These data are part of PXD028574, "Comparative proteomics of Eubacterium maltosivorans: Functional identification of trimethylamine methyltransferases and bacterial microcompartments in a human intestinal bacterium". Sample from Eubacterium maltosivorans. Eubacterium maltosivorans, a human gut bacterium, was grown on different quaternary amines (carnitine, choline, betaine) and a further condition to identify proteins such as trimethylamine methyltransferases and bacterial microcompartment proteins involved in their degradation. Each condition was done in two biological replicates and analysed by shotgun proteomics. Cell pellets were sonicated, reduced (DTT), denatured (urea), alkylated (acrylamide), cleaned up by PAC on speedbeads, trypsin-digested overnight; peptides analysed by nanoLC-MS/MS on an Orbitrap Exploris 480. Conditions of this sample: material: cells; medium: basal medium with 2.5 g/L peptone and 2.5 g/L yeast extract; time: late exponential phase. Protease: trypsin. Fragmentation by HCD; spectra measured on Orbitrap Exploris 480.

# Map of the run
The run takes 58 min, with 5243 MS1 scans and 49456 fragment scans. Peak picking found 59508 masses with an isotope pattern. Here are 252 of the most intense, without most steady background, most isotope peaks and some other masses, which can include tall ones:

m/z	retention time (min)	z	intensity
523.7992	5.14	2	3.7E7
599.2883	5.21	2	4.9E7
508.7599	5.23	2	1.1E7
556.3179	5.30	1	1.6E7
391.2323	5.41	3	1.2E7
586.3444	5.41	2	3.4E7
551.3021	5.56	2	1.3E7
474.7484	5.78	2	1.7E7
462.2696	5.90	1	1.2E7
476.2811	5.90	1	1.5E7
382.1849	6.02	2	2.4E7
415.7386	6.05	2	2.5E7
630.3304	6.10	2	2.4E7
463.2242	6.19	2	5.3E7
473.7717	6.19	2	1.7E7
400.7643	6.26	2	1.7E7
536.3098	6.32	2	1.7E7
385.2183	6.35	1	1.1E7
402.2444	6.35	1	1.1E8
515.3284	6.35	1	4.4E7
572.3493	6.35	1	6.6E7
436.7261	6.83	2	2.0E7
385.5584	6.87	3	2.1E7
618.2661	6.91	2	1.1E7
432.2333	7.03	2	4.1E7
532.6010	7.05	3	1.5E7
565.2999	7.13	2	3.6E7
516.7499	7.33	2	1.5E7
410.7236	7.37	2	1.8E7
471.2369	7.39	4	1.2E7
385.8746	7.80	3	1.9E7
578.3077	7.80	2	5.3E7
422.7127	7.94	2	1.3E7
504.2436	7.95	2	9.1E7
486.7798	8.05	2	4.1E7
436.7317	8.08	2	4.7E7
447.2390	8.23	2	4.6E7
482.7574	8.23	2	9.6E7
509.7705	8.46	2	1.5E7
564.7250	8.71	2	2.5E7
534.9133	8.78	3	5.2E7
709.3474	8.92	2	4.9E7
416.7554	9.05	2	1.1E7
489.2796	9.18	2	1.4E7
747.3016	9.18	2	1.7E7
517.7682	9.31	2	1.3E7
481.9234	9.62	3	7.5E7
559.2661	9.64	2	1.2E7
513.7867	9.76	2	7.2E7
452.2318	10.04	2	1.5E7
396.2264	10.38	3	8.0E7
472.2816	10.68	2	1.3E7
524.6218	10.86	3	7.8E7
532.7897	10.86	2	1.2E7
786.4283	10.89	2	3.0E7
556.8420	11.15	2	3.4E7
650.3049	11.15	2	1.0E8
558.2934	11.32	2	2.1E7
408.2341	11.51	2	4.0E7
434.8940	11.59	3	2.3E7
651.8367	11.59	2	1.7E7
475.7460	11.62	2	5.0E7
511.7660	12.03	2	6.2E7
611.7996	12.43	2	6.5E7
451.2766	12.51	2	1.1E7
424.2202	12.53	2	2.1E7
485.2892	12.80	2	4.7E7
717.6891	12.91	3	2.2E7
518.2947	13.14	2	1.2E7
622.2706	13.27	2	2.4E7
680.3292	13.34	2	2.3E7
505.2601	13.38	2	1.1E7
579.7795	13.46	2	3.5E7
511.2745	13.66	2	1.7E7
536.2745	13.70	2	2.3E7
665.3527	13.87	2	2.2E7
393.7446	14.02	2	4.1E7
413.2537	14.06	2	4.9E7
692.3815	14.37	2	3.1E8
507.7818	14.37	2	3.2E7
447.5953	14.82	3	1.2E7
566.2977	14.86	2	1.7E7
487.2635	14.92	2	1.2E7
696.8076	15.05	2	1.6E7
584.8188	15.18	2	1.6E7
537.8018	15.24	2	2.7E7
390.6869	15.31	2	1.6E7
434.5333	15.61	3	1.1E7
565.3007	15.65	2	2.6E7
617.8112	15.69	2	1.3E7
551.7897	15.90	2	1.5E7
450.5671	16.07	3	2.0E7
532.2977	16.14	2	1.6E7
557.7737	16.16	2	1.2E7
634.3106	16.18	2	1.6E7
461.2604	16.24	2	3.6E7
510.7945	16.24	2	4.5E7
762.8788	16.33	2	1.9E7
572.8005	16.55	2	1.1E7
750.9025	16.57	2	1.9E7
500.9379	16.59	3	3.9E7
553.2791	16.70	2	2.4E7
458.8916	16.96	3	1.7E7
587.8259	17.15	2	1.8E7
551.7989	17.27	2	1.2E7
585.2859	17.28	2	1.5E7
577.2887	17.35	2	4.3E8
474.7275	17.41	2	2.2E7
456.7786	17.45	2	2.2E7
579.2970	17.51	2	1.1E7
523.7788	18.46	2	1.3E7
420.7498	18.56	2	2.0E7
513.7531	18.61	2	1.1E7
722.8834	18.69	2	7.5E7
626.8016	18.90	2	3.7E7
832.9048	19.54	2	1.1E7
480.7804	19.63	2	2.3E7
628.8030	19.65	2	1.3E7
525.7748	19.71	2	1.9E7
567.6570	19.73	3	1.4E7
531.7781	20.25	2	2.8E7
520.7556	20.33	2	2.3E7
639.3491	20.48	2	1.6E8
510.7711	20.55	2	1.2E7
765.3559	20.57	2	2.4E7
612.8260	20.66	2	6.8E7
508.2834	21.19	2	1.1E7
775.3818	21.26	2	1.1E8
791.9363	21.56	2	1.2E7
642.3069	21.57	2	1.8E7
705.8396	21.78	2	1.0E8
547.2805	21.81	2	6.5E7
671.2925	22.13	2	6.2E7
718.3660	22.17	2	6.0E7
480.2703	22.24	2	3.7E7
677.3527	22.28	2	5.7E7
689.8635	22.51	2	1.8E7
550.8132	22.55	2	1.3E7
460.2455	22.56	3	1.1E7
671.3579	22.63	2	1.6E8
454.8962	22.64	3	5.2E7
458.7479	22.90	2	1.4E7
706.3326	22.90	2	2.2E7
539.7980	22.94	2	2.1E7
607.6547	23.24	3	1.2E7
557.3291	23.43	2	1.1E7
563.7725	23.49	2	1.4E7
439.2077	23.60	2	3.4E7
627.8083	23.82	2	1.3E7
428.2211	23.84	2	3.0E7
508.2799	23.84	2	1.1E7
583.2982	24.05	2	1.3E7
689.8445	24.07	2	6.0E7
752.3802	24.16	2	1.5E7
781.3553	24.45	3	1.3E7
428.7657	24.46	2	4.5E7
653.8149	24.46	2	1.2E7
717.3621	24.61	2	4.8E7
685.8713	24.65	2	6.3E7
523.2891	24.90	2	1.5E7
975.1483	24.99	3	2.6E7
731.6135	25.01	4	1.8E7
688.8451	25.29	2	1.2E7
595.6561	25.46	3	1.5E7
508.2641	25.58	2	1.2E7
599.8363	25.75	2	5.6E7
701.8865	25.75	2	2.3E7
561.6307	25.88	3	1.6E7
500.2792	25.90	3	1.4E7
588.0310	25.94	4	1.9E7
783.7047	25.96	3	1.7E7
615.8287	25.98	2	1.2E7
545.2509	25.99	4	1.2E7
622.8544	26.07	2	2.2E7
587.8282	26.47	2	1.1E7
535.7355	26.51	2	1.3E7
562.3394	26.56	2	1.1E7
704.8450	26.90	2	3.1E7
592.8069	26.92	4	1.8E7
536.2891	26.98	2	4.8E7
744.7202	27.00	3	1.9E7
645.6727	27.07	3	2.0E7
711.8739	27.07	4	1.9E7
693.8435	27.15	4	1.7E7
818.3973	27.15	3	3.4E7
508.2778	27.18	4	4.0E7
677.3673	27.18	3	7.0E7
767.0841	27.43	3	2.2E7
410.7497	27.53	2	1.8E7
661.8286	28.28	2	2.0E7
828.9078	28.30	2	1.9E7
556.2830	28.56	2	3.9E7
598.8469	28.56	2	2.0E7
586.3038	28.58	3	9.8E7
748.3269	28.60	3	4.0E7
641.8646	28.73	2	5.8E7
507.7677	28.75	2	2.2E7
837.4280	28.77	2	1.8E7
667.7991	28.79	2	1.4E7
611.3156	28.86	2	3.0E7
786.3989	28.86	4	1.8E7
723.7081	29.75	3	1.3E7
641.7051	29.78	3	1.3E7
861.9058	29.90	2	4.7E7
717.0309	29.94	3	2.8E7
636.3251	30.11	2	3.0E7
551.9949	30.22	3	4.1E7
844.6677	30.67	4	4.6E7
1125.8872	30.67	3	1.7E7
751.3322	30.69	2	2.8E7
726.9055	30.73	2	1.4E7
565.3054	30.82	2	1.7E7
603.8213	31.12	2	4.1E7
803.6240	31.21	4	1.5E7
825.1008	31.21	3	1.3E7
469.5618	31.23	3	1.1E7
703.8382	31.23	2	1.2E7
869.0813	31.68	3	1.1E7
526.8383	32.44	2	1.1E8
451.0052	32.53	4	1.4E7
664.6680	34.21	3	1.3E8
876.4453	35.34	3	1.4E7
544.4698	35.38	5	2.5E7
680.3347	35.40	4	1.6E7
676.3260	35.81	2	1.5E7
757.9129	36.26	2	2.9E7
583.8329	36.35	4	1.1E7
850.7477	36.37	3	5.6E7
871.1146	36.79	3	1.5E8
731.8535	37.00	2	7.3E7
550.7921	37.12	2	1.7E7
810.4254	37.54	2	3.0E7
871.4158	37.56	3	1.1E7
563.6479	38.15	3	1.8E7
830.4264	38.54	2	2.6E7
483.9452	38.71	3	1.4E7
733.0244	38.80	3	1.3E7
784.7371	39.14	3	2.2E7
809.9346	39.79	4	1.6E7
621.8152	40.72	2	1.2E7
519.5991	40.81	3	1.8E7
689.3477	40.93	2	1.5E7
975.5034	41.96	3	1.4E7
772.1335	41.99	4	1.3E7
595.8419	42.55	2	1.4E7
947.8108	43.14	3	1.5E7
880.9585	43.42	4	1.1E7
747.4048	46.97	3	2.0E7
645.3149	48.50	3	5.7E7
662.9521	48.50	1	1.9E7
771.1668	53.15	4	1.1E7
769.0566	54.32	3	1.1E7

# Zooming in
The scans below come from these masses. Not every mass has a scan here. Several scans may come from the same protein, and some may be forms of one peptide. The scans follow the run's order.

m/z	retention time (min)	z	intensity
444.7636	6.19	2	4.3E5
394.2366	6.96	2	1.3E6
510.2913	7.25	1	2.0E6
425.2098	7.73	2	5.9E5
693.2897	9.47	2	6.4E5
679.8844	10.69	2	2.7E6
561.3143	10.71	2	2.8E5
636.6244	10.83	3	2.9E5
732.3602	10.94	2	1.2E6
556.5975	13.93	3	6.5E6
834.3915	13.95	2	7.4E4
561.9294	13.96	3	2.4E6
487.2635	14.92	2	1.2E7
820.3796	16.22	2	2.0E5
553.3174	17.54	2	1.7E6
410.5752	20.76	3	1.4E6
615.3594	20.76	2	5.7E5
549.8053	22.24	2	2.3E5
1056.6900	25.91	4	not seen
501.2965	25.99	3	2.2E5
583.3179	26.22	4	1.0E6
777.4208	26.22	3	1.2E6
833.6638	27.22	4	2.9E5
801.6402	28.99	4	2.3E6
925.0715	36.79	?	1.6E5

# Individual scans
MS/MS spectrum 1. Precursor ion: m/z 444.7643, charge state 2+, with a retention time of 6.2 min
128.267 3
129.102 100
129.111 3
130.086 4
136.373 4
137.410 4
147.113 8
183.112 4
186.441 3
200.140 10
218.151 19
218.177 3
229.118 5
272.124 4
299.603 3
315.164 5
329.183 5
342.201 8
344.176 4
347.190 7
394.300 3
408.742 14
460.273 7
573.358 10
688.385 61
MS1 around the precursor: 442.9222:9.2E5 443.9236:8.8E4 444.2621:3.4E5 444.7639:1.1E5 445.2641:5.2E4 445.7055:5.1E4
Peak labels: y1 +K 147.113 | y2 +A 218.151 | y3 +E 347.190 | y4 +I 460.273 | y5 +L 573.358 | y6 +D 688.385 | y7++ +K 408.742 | b2 +AK 200.140 | b3 +D 315.164 | y1-H2O 129.102 | y1-NH3 130.086 | y3-H2O 329.183 | b2-NH3 183.112 | internal DL 229.118 | internal DLI 342.201
Best hit: AKDLIEAK at M+1
ID confidence: 99%

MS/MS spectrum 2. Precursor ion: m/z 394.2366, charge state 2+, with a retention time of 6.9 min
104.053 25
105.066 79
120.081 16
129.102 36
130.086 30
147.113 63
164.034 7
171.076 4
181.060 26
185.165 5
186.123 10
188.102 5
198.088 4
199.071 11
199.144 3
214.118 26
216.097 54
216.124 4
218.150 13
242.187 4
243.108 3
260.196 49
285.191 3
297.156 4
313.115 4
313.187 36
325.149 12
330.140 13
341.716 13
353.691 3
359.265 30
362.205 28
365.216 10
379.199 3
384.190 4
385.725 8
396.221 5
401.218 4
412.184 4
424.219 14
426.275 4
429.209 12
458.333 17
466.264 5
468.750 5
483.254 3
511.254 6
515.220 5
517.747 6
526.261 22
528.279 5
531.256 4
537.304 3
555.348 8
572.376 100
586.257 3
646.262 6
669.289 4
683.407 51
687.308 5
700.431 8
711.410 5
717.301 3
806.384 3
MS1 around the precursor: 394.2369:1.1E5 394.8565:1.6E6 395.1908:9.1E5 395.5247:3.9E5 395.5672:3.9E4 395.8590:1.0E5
Peak labels: y1 +K 147.113 | y2 +I 260.196 | y3 +V 359.265 | y4 +V 458.333 | y5 +N 572.376 | y6 +Q 700.431 | b2 +SQ 216.097 | b3 +N 330.140 | b4 +V 429.209 | b5 +V 528.279 | y1-H2O 129.102 | y1-NH3 130.086 | y2-H2O 242.187 | y5-NH3 555.348 | y6-NH3 683.407 | b2-H2O 198.088 | b2-NH3 199.071 | b3-NH3 313.115 | b4-NH3 412.184 | b5-NH3 511.254 | a2 188.102 | precursor-NH3++ 385.725 | internal NV-CO 186.123 | internal VV 199.144 | internal NV 214.118 | internal QN 243.108 | internal NVV 313.187
Best hit: SQNVVIK
ID confidence: 99%

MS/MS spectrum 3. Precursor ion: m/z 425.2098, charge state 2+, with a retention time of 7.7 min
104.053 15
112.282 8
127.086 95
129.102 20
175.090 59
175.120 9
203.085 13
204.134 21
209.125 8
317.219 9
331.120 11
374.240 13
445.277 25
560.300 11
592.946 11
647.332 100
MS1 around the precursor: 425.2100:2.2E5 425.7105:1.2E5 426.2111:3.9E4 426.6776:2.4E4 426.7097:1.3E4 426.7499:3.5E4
Peak labels: y2 +GK 204.134 | y3 +L 317.219 | y4 +G 374.240 | y5 +A 445.277 | y6 +D 560.300 | y7 +S 647.332 | b2 +AM 203.085 | y1-H2O 129.102 | a2 175.090 | Imm-M 104.053
Best hit: AMSDAGLGK
ID confidence: 99%

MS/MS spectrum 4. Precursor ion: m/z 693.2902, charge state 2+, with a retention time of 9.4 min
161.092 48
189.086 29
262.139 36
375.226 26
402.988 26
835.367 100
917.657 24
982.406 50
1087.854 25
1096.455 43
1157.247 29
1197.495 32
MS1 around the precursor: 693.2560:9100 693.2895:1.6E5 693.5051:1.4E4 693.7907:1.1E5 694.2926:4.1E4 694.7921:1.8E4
Peak labels: y2 +DK 262.139 | y3 +I 375.226 | y7 835.367 | y8 +M[Oxidation] 982.406 | y9 +N 1096.455 | y10 +T 1197.495 | b2 +ST 189.086 | a2 161.092
Best hit: STTNM[Oxidation]SEEDIDK
ID confidence: 99%

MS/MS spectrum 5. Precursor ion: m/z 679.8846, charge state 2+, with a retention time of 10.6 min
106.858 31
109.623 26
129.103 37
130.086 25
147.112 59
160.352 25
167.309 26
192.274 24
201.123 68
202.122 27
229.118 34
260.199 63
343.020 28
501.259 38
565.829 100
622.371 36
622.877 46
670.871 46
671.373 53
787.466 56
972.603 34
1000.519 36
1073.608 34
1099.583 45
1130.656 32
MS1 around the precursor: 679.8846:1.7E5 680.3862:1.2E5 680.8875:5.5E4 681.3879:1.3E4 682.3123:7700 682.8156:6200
Against scan 2, this peptide measures about 571.30 Da heavier. Shared peaks include that scan's y1 and y2. Moved by the same mass: scan 2's b4 to 1000.519 (b10 here), b5 to 1099.583 (b11 here).
Peak labels: y1 +K 147.112 | y2 +I 260.199 | y7 787.466 | y9 +GK 972.603 | y11 +GT 1130.656 | y11++ 565.829 | y12++ +L 622.371 | b2 +DL 229.118 | b10 1000.519 | b11 +V 1099.583 | y1-H2O 129.103 | y1-NH3 130.086 | a2 201.123 | precursor-H2O++ 670.871 | precursor-NH3++ 671.373 | y12++ isotope 622.877
Best hit: DLGTGKSQNVVIK
ID confidence: 99%

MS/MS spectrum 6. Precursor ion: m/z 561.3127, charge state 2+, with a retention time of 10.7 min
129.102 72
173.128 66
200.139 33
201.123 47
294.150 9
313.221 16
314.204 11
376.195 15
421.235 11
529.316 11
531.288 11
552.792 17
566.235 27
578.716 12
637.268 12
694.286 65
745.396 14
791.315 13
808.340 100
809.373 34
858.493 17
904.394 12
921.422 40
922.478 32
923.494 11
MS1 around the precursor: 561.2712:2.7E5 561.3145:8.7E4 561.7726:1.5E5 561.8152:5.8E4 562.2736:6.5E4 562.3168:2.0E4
Peak labels: y2 +M[Oxidation]K 294.150 | y8 922.478 | b2 +AK 200.139 | b3 +I 313.221 | y1-H2O 129.102 | y3-NH3 376.195 | y8-CH4SO 858.493 | precursor-CH4SO++ 529.316 | precursor-NH3++ 552.792
Best hit: AKIELSSVM[Oxidation]K
ID confidence: 90%

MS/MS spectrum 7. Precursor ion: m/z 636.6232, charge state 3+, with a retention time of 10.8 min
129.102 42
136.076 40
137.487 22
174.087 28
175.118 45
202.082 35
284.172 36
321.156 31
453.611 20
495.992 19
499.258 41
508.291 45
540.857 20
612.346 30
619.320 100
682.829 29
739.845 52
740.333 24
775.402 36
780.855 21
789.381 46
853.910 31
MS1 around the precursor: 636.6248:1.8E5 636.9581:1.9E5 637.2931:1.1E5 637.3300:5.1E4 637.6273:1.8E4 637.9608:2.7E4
Peak labels: y2 +HK 284.172 | y4 +TN 499.258 | y5 +L 612.346 | y6 +Y 775.402 | y12++ 739.845 | y13++ +V 789.381 | y14++ +E 853.910 | b2 +NS 202.082 | y1-H2O 129.102 | y13-NH3++ 780.855 | a2 174.087 | Imm-Y 136.076
Best hit: NSEVDEKDSEYLTNHK
ID confidence: 90%

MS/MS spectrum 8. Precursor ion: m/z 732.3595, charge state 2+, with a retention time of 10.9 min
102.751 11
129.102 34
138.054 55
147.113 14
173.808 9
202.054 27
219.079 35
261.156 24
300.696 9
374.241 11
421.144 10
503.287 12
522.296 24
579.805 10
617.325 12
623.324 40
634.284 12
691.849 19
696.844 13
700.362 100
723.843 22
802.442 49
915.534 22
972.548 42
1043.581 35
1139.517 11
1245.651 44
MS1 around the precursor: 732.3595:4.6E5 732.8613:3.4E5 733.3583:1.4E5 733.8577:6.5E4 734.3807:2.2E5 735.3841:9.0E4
Peak labels: y1 +K 147.113 | y2 +N 261.156 | y3 +L 374.241 | y4 +E 503.287 | y5 +N 617.325 | y7 +GK 802.442 | y8 +L 915.534 | y9 +G 972.548 | y10 +A 1043.581 | y10++ 522.296 | y11++ +D 579.805 | y12 +S 1245.651 | y12++ 623.324 | y13++ +M[Oxidation] 696.844 | b2 +AM[Oxidation] 219.079 | b4 +SD 421.144 | y1-H2O 129.102 | precursor-CH4SO++ 700.362 | precursor-NH3++ 723.843
Best hit: AM[Oxidation]SDAGLGKNELNK
ID confidence: 99%

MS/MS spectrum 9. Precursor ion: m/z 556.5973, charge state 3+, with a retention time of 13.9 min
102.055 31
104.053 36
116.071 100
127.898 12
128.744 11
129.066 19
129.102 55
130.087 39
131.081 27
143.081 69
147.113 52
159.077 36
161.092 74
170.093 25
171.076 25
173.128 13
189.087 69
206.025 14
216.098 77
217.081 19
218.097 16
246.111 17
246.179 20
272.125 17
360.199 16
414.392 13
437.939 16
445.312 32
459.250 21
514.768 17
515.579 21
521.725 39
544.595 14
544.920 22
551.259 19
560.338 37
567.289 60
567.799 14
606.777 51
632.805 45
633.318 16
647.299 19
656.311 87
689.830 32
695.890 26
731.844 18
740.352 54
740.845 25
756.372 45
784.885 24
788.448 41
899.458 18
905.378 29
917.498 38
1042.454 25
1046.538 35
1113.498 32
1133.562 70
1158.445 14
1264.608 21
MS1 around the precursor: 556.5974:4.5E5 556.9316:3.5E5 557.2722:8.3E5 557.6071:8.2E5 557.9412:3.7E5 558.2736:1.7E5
Peak labels: y1 +K 147.113 | y2 +V 246.179 | y4 +KA 445.312 | y5 +D 560.338 | y7 +DI 788.448 | y8 +E 917.498 | y8++ 459.250 | y9 +E 1046.538 | y10 +S 1133.562 | y10++ 567.289 | y11 +M 1264.608 | y11++ 632.805 | y12++ +N 689.830 | y13++ +T 740.352 | b2 +ST 189.087 | y1-H2O 129.102 | y1-NH3 130.087 | y9-H2O++ 514.768 | y13-NH3++ 731.844 | b2-H2O 171.076 | b3-H2O 272.125 | a2 161.092 | internal TN 216.098 | internal SE 217.081 | Imm-E 102.055 | Imm-M 104.053
Best hit: STTNMSEEDIDKAVK
ID confidence: 99%

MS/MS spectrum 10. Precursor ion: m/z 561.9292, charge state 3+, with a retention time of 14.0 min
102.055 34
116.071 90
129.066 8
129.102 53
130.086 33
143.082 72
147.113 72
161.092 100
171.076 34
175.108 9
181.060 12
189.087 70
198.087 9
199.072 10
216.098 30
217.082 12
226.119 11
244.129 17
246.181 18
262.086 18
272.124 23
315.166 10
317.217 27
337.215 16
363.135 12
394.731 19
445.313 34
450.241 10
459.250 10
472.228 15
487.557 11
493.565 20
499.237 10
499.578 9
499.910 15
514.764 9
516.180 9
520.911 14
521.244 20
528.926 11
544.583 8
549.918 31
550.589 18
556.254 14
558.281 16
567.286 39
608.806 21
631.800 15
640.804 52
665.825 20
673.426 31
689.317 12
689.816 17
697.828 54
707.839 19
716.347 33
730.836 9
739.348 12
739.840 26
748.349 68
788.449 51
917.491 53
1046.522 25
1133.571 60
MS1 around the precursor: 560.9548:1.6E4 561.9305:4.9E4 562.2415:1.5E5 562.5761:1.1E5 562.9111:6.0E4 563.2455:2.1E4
Relative to scan 9, this peptide measures about 16.00 Da heavier. Shared peaks include that scan's y1, y2, y4, y7, y8, y8++, y10 and y10++. Moved by the same mass, divided by the ion's charge: that scan's y11++ to 640.804, y12++ to 697.828, y13++ to 748.349.
Peak labels: y1 +K 147.113 | y2 +V 246.181 | y3 +A 317.217 | y4 +K 445.313 | y6 +ID 673.426 | y6++ 337.215 | y7 +D 788.449 | y7++ 394.731 | y8 +E 917.491 | y8++ 459.250 | y10 +SE 1133.571 | y10++ 567.286 | y11++ +M[Oxidation] 640.804 | y12++ +N 697.828 | y13++ +T 748.349 | y13+++ 499.237 | b2 +ST 189.087 | y1-H2O 129.102 | y1-NH3 130.086 | y8-H2O++ 450.241 | y9-H2O++ 514.764 | y10-H2O++ 558.281 | y11-CH4SO++ 608.806 | y11-H2O++ 631.800 | y12-CH4SO++ 665.825 | y12-NH3++ 689.317 | y13-CH4SO++ 716.347 | y13-H2O++ 739.348 | y13-NH3++ 739.840 | b2-H2O 171.076 | b3-H2O 272.124 | a2 161.092 | precursor-NH3+++ 556.254 | internal TN-H2O 198.087 | internal SE-H2O 199.072 | internal TN 216.098 | internal SE 217.082 | internal DK 244.129 | internal NM[Oxidation] 262.086 | internal DKA 315.166 | internal TNM[Oxidation] 363.135 | Imm-E 102.055 | y12-NH3++ isotope 689.816
Best hit: STTNM[Oxidation]SEEDIDKAVK
ID confidence: 99%

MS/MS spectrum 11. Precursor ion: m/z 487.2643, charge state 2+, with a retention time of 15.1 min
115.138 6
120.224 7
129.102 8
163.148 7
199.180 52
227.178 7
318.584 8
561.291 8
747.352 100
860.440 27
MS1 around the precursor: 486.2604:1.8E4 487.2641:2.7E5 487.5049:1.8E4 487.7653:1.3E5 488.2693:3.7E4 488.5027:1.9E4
Peak labels: y5 561.291 | y7 +GE 747.352 | y8 +L 860.440 | b2 +IL 227.178 | y1-H2O 129.102 | a2 199.180
Best hit: ILGEGDLEK
ID confidence: 90%

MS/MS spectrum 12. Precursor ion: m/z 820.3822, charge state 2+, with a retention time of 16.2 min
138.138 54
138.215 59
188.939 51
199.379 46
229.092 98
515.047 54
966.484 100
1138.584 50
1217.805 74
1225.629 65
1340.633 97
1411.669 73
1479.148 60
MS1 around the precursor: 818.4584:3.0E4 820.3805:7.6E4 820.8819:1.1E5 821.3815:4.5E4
Peak labels: y8 966.484 | y10 +TA 1138.584 | y11 +S 1225.629 | y12 +D 1340.633 | y13 +A 1411.669 | b2 +NN 229.092
Best hit: NNADSTAYQAEQSLK
ID confidence: 90%

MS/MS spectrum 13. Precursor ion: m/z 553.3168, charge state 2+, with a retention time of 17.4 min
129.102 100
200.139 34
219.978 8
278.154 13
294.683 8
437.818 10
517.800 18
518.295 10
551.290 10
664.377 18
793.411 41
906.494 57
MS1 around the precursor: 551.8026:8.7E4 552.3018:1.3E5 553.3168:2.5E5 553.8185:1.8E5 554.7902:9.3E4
Against scan 6, this peptide measures about 15.99 Da lighter. Recurring here: scan 6's b2. Shifted by that mass: that scan's y2 to 278.154, y8 to 906.494.
Peak labels: y2 +MK 278.154 | y5 +SSV 551.290 | y6 +L 664.377 | y7 +E 793.411 | y8 +I 906.494 | y9++ +K 517.800 | b2 +AK 200.139 | y1-H2O 129.102
Best hit: AKIELSSVMK
ID confidence: 99%

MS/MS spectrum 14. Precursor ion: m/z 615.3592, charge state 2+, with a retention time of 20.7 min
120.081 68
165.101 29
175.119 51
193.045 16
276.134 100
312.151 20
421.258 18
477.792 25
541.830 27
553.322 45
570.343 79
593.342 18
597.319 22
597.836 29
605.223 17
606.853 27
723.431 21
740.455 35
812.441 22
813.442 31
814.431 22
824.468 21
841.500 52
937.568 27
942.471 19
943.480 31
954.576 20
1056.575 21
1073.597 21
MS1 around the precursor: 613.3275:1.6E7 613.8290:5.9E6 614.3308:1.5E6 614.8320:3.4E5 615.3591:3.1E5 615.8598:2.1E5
Peak labels: y1 +R 175.119 | y5 570.343 | y7 +GI 740.455 | y8 +T 841.500 | y8++ 421.258 | y9 +L 954.576 | y9++ 477.792 | y10++ +Q 541.830 | b2 +FQ 276.134 | y5-NH3 553.322 | y7-NH3 723.431 | y8-NH3 824.468 | y9-NH3 937.568 | precursor-NH3++ 606.853 | Imm-F 120.081
Best hit: FQLTGIPAARR
ID confidence: 99%

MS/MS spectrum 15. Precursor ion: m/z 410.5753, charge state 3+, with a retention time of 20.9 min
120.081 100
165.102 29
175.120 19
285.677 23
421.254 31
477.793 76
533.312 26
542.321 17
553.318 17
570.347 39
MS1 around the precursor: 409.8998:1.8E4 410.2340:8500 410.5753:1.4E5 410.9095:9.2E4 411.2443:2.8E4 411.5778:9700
The same neutral mass as scan 14, in a different charge state and at about the same time. Shared peaks include scan 14's y1, y5, y8++ and y9++.
Peak labels: y1 +R 175.120 | y5 570.347 | y5++ 285.677 | y8++ +TGI 421.254 | y9++ +L 477.793 | y5-NH3 553.318 | y10-NH3++ 533.312 | Imm-F 120.081
Best hit: FQLTGIPAARR
ID confidence: 90%

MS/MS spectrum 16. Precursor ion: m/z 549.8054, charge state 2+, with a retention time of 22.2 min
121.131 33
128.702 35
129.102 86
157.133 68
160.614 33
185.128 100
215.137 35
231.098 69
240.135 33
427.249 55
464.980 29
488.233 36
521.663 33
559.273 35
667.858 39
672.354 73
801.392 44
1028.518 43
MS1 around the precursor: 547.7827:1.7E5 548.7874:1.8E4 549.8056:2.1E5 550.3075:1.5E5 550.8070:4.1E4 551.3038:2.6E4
Peak labels: y2 +PD 231.098 | y4 +EK 488.233 | y5 +A 559.273 | y6 +L 672.354 | y7 +E 801.392 | b2 +LA 185.128 | b4 +LE 427.249 | a2 157.133
Best hit: LALELAEKPD
ID confidence: 99%

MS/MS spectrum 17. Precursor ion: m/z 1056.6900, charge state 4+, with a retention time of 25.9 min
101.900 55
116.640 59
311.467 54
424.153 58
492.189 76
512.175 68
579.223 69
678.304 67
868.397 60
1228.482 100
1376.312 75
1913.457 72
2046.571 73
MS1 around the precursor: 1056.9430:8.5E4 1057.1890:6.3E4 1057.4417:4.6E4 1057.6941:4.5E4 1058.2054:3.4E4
Peak labels: y4 492.189 | y5 +S 579.223 | y10 1228.482 | b3 +MYE 424.153
Best hit: MYEQTAQEQTAEQQSADQKGDDDVVEAEYEEVSDDDK
ID confidence: 60%

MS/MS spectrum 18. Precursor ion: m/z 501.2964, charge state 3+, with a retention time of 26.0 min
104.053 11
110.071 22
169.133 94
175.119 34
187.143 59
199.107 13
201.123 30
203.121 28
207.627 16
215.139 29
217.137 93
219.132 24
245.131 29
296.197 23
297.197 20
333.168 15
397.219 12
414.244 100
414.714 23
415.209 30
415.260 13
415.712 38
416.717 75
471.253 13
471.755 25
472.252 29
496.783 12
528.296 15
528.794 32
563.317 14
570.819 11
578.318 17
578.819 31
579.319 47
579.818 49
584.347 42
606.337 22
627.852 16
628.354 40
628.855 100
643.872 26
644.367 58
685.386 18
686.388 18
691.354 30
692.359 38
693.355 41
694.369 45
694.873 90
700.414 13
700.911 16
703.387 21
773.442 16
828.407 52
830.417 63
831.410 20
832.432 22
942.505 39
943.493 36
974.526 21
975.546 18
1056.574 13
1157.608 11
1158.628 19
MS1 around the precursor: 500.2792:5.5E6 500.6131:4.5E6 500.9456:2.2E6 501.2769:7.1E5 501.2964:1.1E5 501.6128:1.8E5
Peak labels: y1 +R 175.119 | y4 +PAA 414.244 | y4++ 207.627 | y6 +GI 584.347 | y7 +T 685.386 | y12++ 643.872 | y13++ +L 700.414 | b2 +TL 215.139 | b6 703.387 | b9 +LTG 974.526 | b12++ +IPA 628.354 | y4-NH3 397.219 | y10-NH3 1056.574 | y10-H2O++ 528.296 | y10-NH3++ 528.794 | a2 187.143 | b12++ isotope 628.855 | y7 isotope 686.388 | y13++ isotope 700.911
Best hit: TLGRFQLTGIPAAR at M+1
ID confidence: 99%

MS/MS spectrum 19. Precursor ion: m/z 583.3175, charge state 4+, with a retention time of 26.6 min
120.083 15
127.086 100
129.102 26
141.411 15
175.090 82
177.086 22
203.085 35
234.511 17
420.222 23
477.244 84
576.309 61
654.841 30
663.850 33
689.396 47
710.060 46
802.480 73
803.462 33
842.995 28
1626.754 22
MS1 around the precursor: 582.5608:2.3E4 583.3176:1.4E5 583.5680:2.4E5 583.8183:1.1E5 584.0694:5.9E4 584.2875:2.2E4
Peak labels: y4 420.222 | y5 +G 477.244 | y6 +V 576.309 | y7 +L 689.396 | y8 +I 802.480 | y16++ 842.995 | y21+++ 710.060 | b2 +AM 203.085 | a2 175.090
Best hit: AMSDAGLGKNELNKVILVGGSTR
ID confidence: 90%

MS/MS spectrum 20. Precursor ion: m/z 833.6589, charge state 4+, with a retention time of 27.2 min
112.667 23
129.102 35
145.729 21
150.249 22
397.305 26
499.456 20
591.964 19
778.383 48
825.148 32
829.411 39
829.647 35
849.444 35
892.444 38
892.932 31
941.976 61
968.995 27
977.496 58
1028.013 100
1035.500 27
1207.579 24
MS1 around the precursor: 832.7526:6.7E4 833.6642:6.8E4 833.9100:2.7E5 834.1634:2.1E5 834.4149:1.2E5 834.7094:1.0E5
Peak labels: y8 892.444 | y14++ 778.383 | y17++ +VDI 941.976 | y18++ +A 977.496 | y19++ +T 1028.013 | b8 849.444 | b10 +AD 1035.500 | y1-H2O 129.102 | y18-NH3++ 968.995 | precursor-NH3++++ 829.411
Best hit: KSQVFSTAADNQTAVDIHVLQGEREMASGNK
ID confidence: 60%

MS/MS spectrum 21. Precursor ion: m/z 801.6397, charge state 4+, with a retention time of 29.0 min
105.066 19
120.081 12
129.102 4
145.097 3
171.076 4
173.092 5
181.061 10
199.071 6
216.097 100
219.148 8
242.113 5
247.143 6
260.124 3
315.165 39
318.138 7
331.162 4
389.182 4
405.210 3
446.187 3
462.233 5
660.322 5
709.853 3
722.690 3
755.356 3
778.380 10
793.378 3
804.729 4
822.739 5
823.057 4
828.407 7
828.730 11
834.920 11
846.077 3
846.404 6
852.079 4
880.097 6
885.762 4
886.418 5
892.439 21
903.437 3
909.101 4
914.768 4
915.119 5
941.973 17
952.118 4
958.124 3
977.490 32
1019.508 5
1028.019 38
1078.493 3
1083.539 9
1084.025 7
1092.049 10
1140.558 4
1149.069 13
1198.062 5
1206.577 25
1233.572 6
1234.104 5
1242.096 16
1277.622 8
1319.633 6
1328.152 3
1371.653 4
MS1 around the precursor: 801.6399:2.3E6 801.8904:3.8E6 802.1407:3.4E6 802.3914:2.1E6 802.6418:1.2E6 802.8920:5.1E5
Peak labels: y4 405.210 | y8 892.439 | y10 +GE 1078.493 | y12 +LQ 1319.633 | y12++ 660.322 | y13++ +V 709.853 | y14++ +H 778.380 | y15++ +I 834.920 | y17++ +VD 941.973 | y18++ +A 977.490 | y19++ +T 1028.019 | y21++ +NQ 1149.069 | y22+++ +D 804.729 | y23++ +A 1242.096 | y23+++ 828.407 | y24++ +A 1277.622 | y24+++ 852.079 | y25++ +T 1328.152 | y25+++ 885.762 | y26++ +S 1371.653 | y26+++ 914.768 | b2 +SQ 216.097 | b3 +V 315.165 | b4 +F 462.233 | b21++ 1092.049 | y1-H2O 129.102 | y19-NH3++ 1019.508 | y21-NH3++ 1140.558 | y22-NH3++ 1198.062 | y23-NH3++ 1233.572 | b2-NH3 199.071 | b21-NH3++ 1083.539 | internal TA-CO 145.097 | internal TA 173.092 | internal VF-CO 219.148 | internal STA-H2O 242.113 | internal VF 247.143 | internal STA 260.124 | internal STAA 331.162 | Imm-F 120.081
Best hit: SQVFSTAADNQTAVDIHVLQGEREMASGNK
ID confidence: 99%

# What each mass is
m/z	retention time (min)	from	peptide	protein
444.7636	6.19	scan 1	AKDLIEAK at M+1	dnaK
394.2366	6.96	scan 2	SQNVVIK	dnaK
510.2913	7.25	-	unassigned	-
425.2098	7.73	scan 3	AMSDAGLGK	dnaK
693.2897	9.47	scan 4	STTNM[Oxidation]SEEDIDK	dnaK
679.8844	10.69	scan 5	DLGTGKSQNVVIK	dnaK
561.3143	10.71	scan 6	AKIELSSVM[Oxidation]K	dnaK
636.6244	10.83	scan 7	NSEVDEKDSEYLTNHK	Ribbon-helix-helix protein CopG domain-containing protein (A0A4V1GLI6)
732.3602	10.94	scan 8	AM[Oxidation]SDAGLGKNELNK	dnaK
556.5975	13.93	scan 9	STTNMSEEDIDKAVK	dnaK
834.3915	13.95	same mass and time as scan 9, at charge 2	STTNMSEEDIDKAVK	dnaK
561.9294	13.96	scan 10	STTNM[Oxidation]SEEDIDKAVK	dnaK
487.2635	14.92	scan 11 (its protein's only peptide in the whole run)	ILGEGDLEK	rplO (rests on one peptide)
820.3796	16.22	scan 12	NNADSTAYQAEQSLK	dnaK
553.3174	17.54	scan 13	AKIELSSVMK	dnaK
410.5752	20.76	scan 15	FQLTGIPAARR	dnaK
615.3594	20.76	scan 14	FQLTGIPAARR	dnaK
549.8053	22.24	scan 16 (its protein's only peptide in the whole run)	LALELAEKPD	PhoH-like protein (A0A4P9C883) (rests on one peptide)
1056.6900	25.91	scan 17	MYEQTAQEQTAEQQSADQKGDDDVVEAEYEEVSDDDK (uncertain)	dnaK, if the peptide is right
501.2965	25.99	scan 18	TLGRFQLTGIPAAR at M+1	dnaK
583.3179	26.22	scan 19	AMSDAGLGKNELNKVILVGGSTR	dnaK
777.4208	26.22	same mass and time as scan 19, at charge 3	AMSDAGLGKNELNKVILVGGSTR	dnaK
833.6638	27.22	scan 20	KSQVFSTAADNQTAVDIHVLQGEREMASGNK (uncertain)	dnaK, if the peptide is right
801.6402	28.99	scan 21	SQVFSTAADNQTAVDIHVLQGEREMASGNK	dnaK
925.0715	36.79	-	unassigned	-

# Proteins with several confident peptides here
- Scans 1, 2, 3, 4, 5, 6, 8, 9, 10, 12, 13, 14, 15, 18, 19 and 21: 13 peptides of Chaperone protein DnaK (dnaK, A0A4P9CEY8). These scans cover residues 242-251, 296-318, 396-440, 463-490 and 502-524 of its 611 residues. Scans 17 and 20 may belong here too.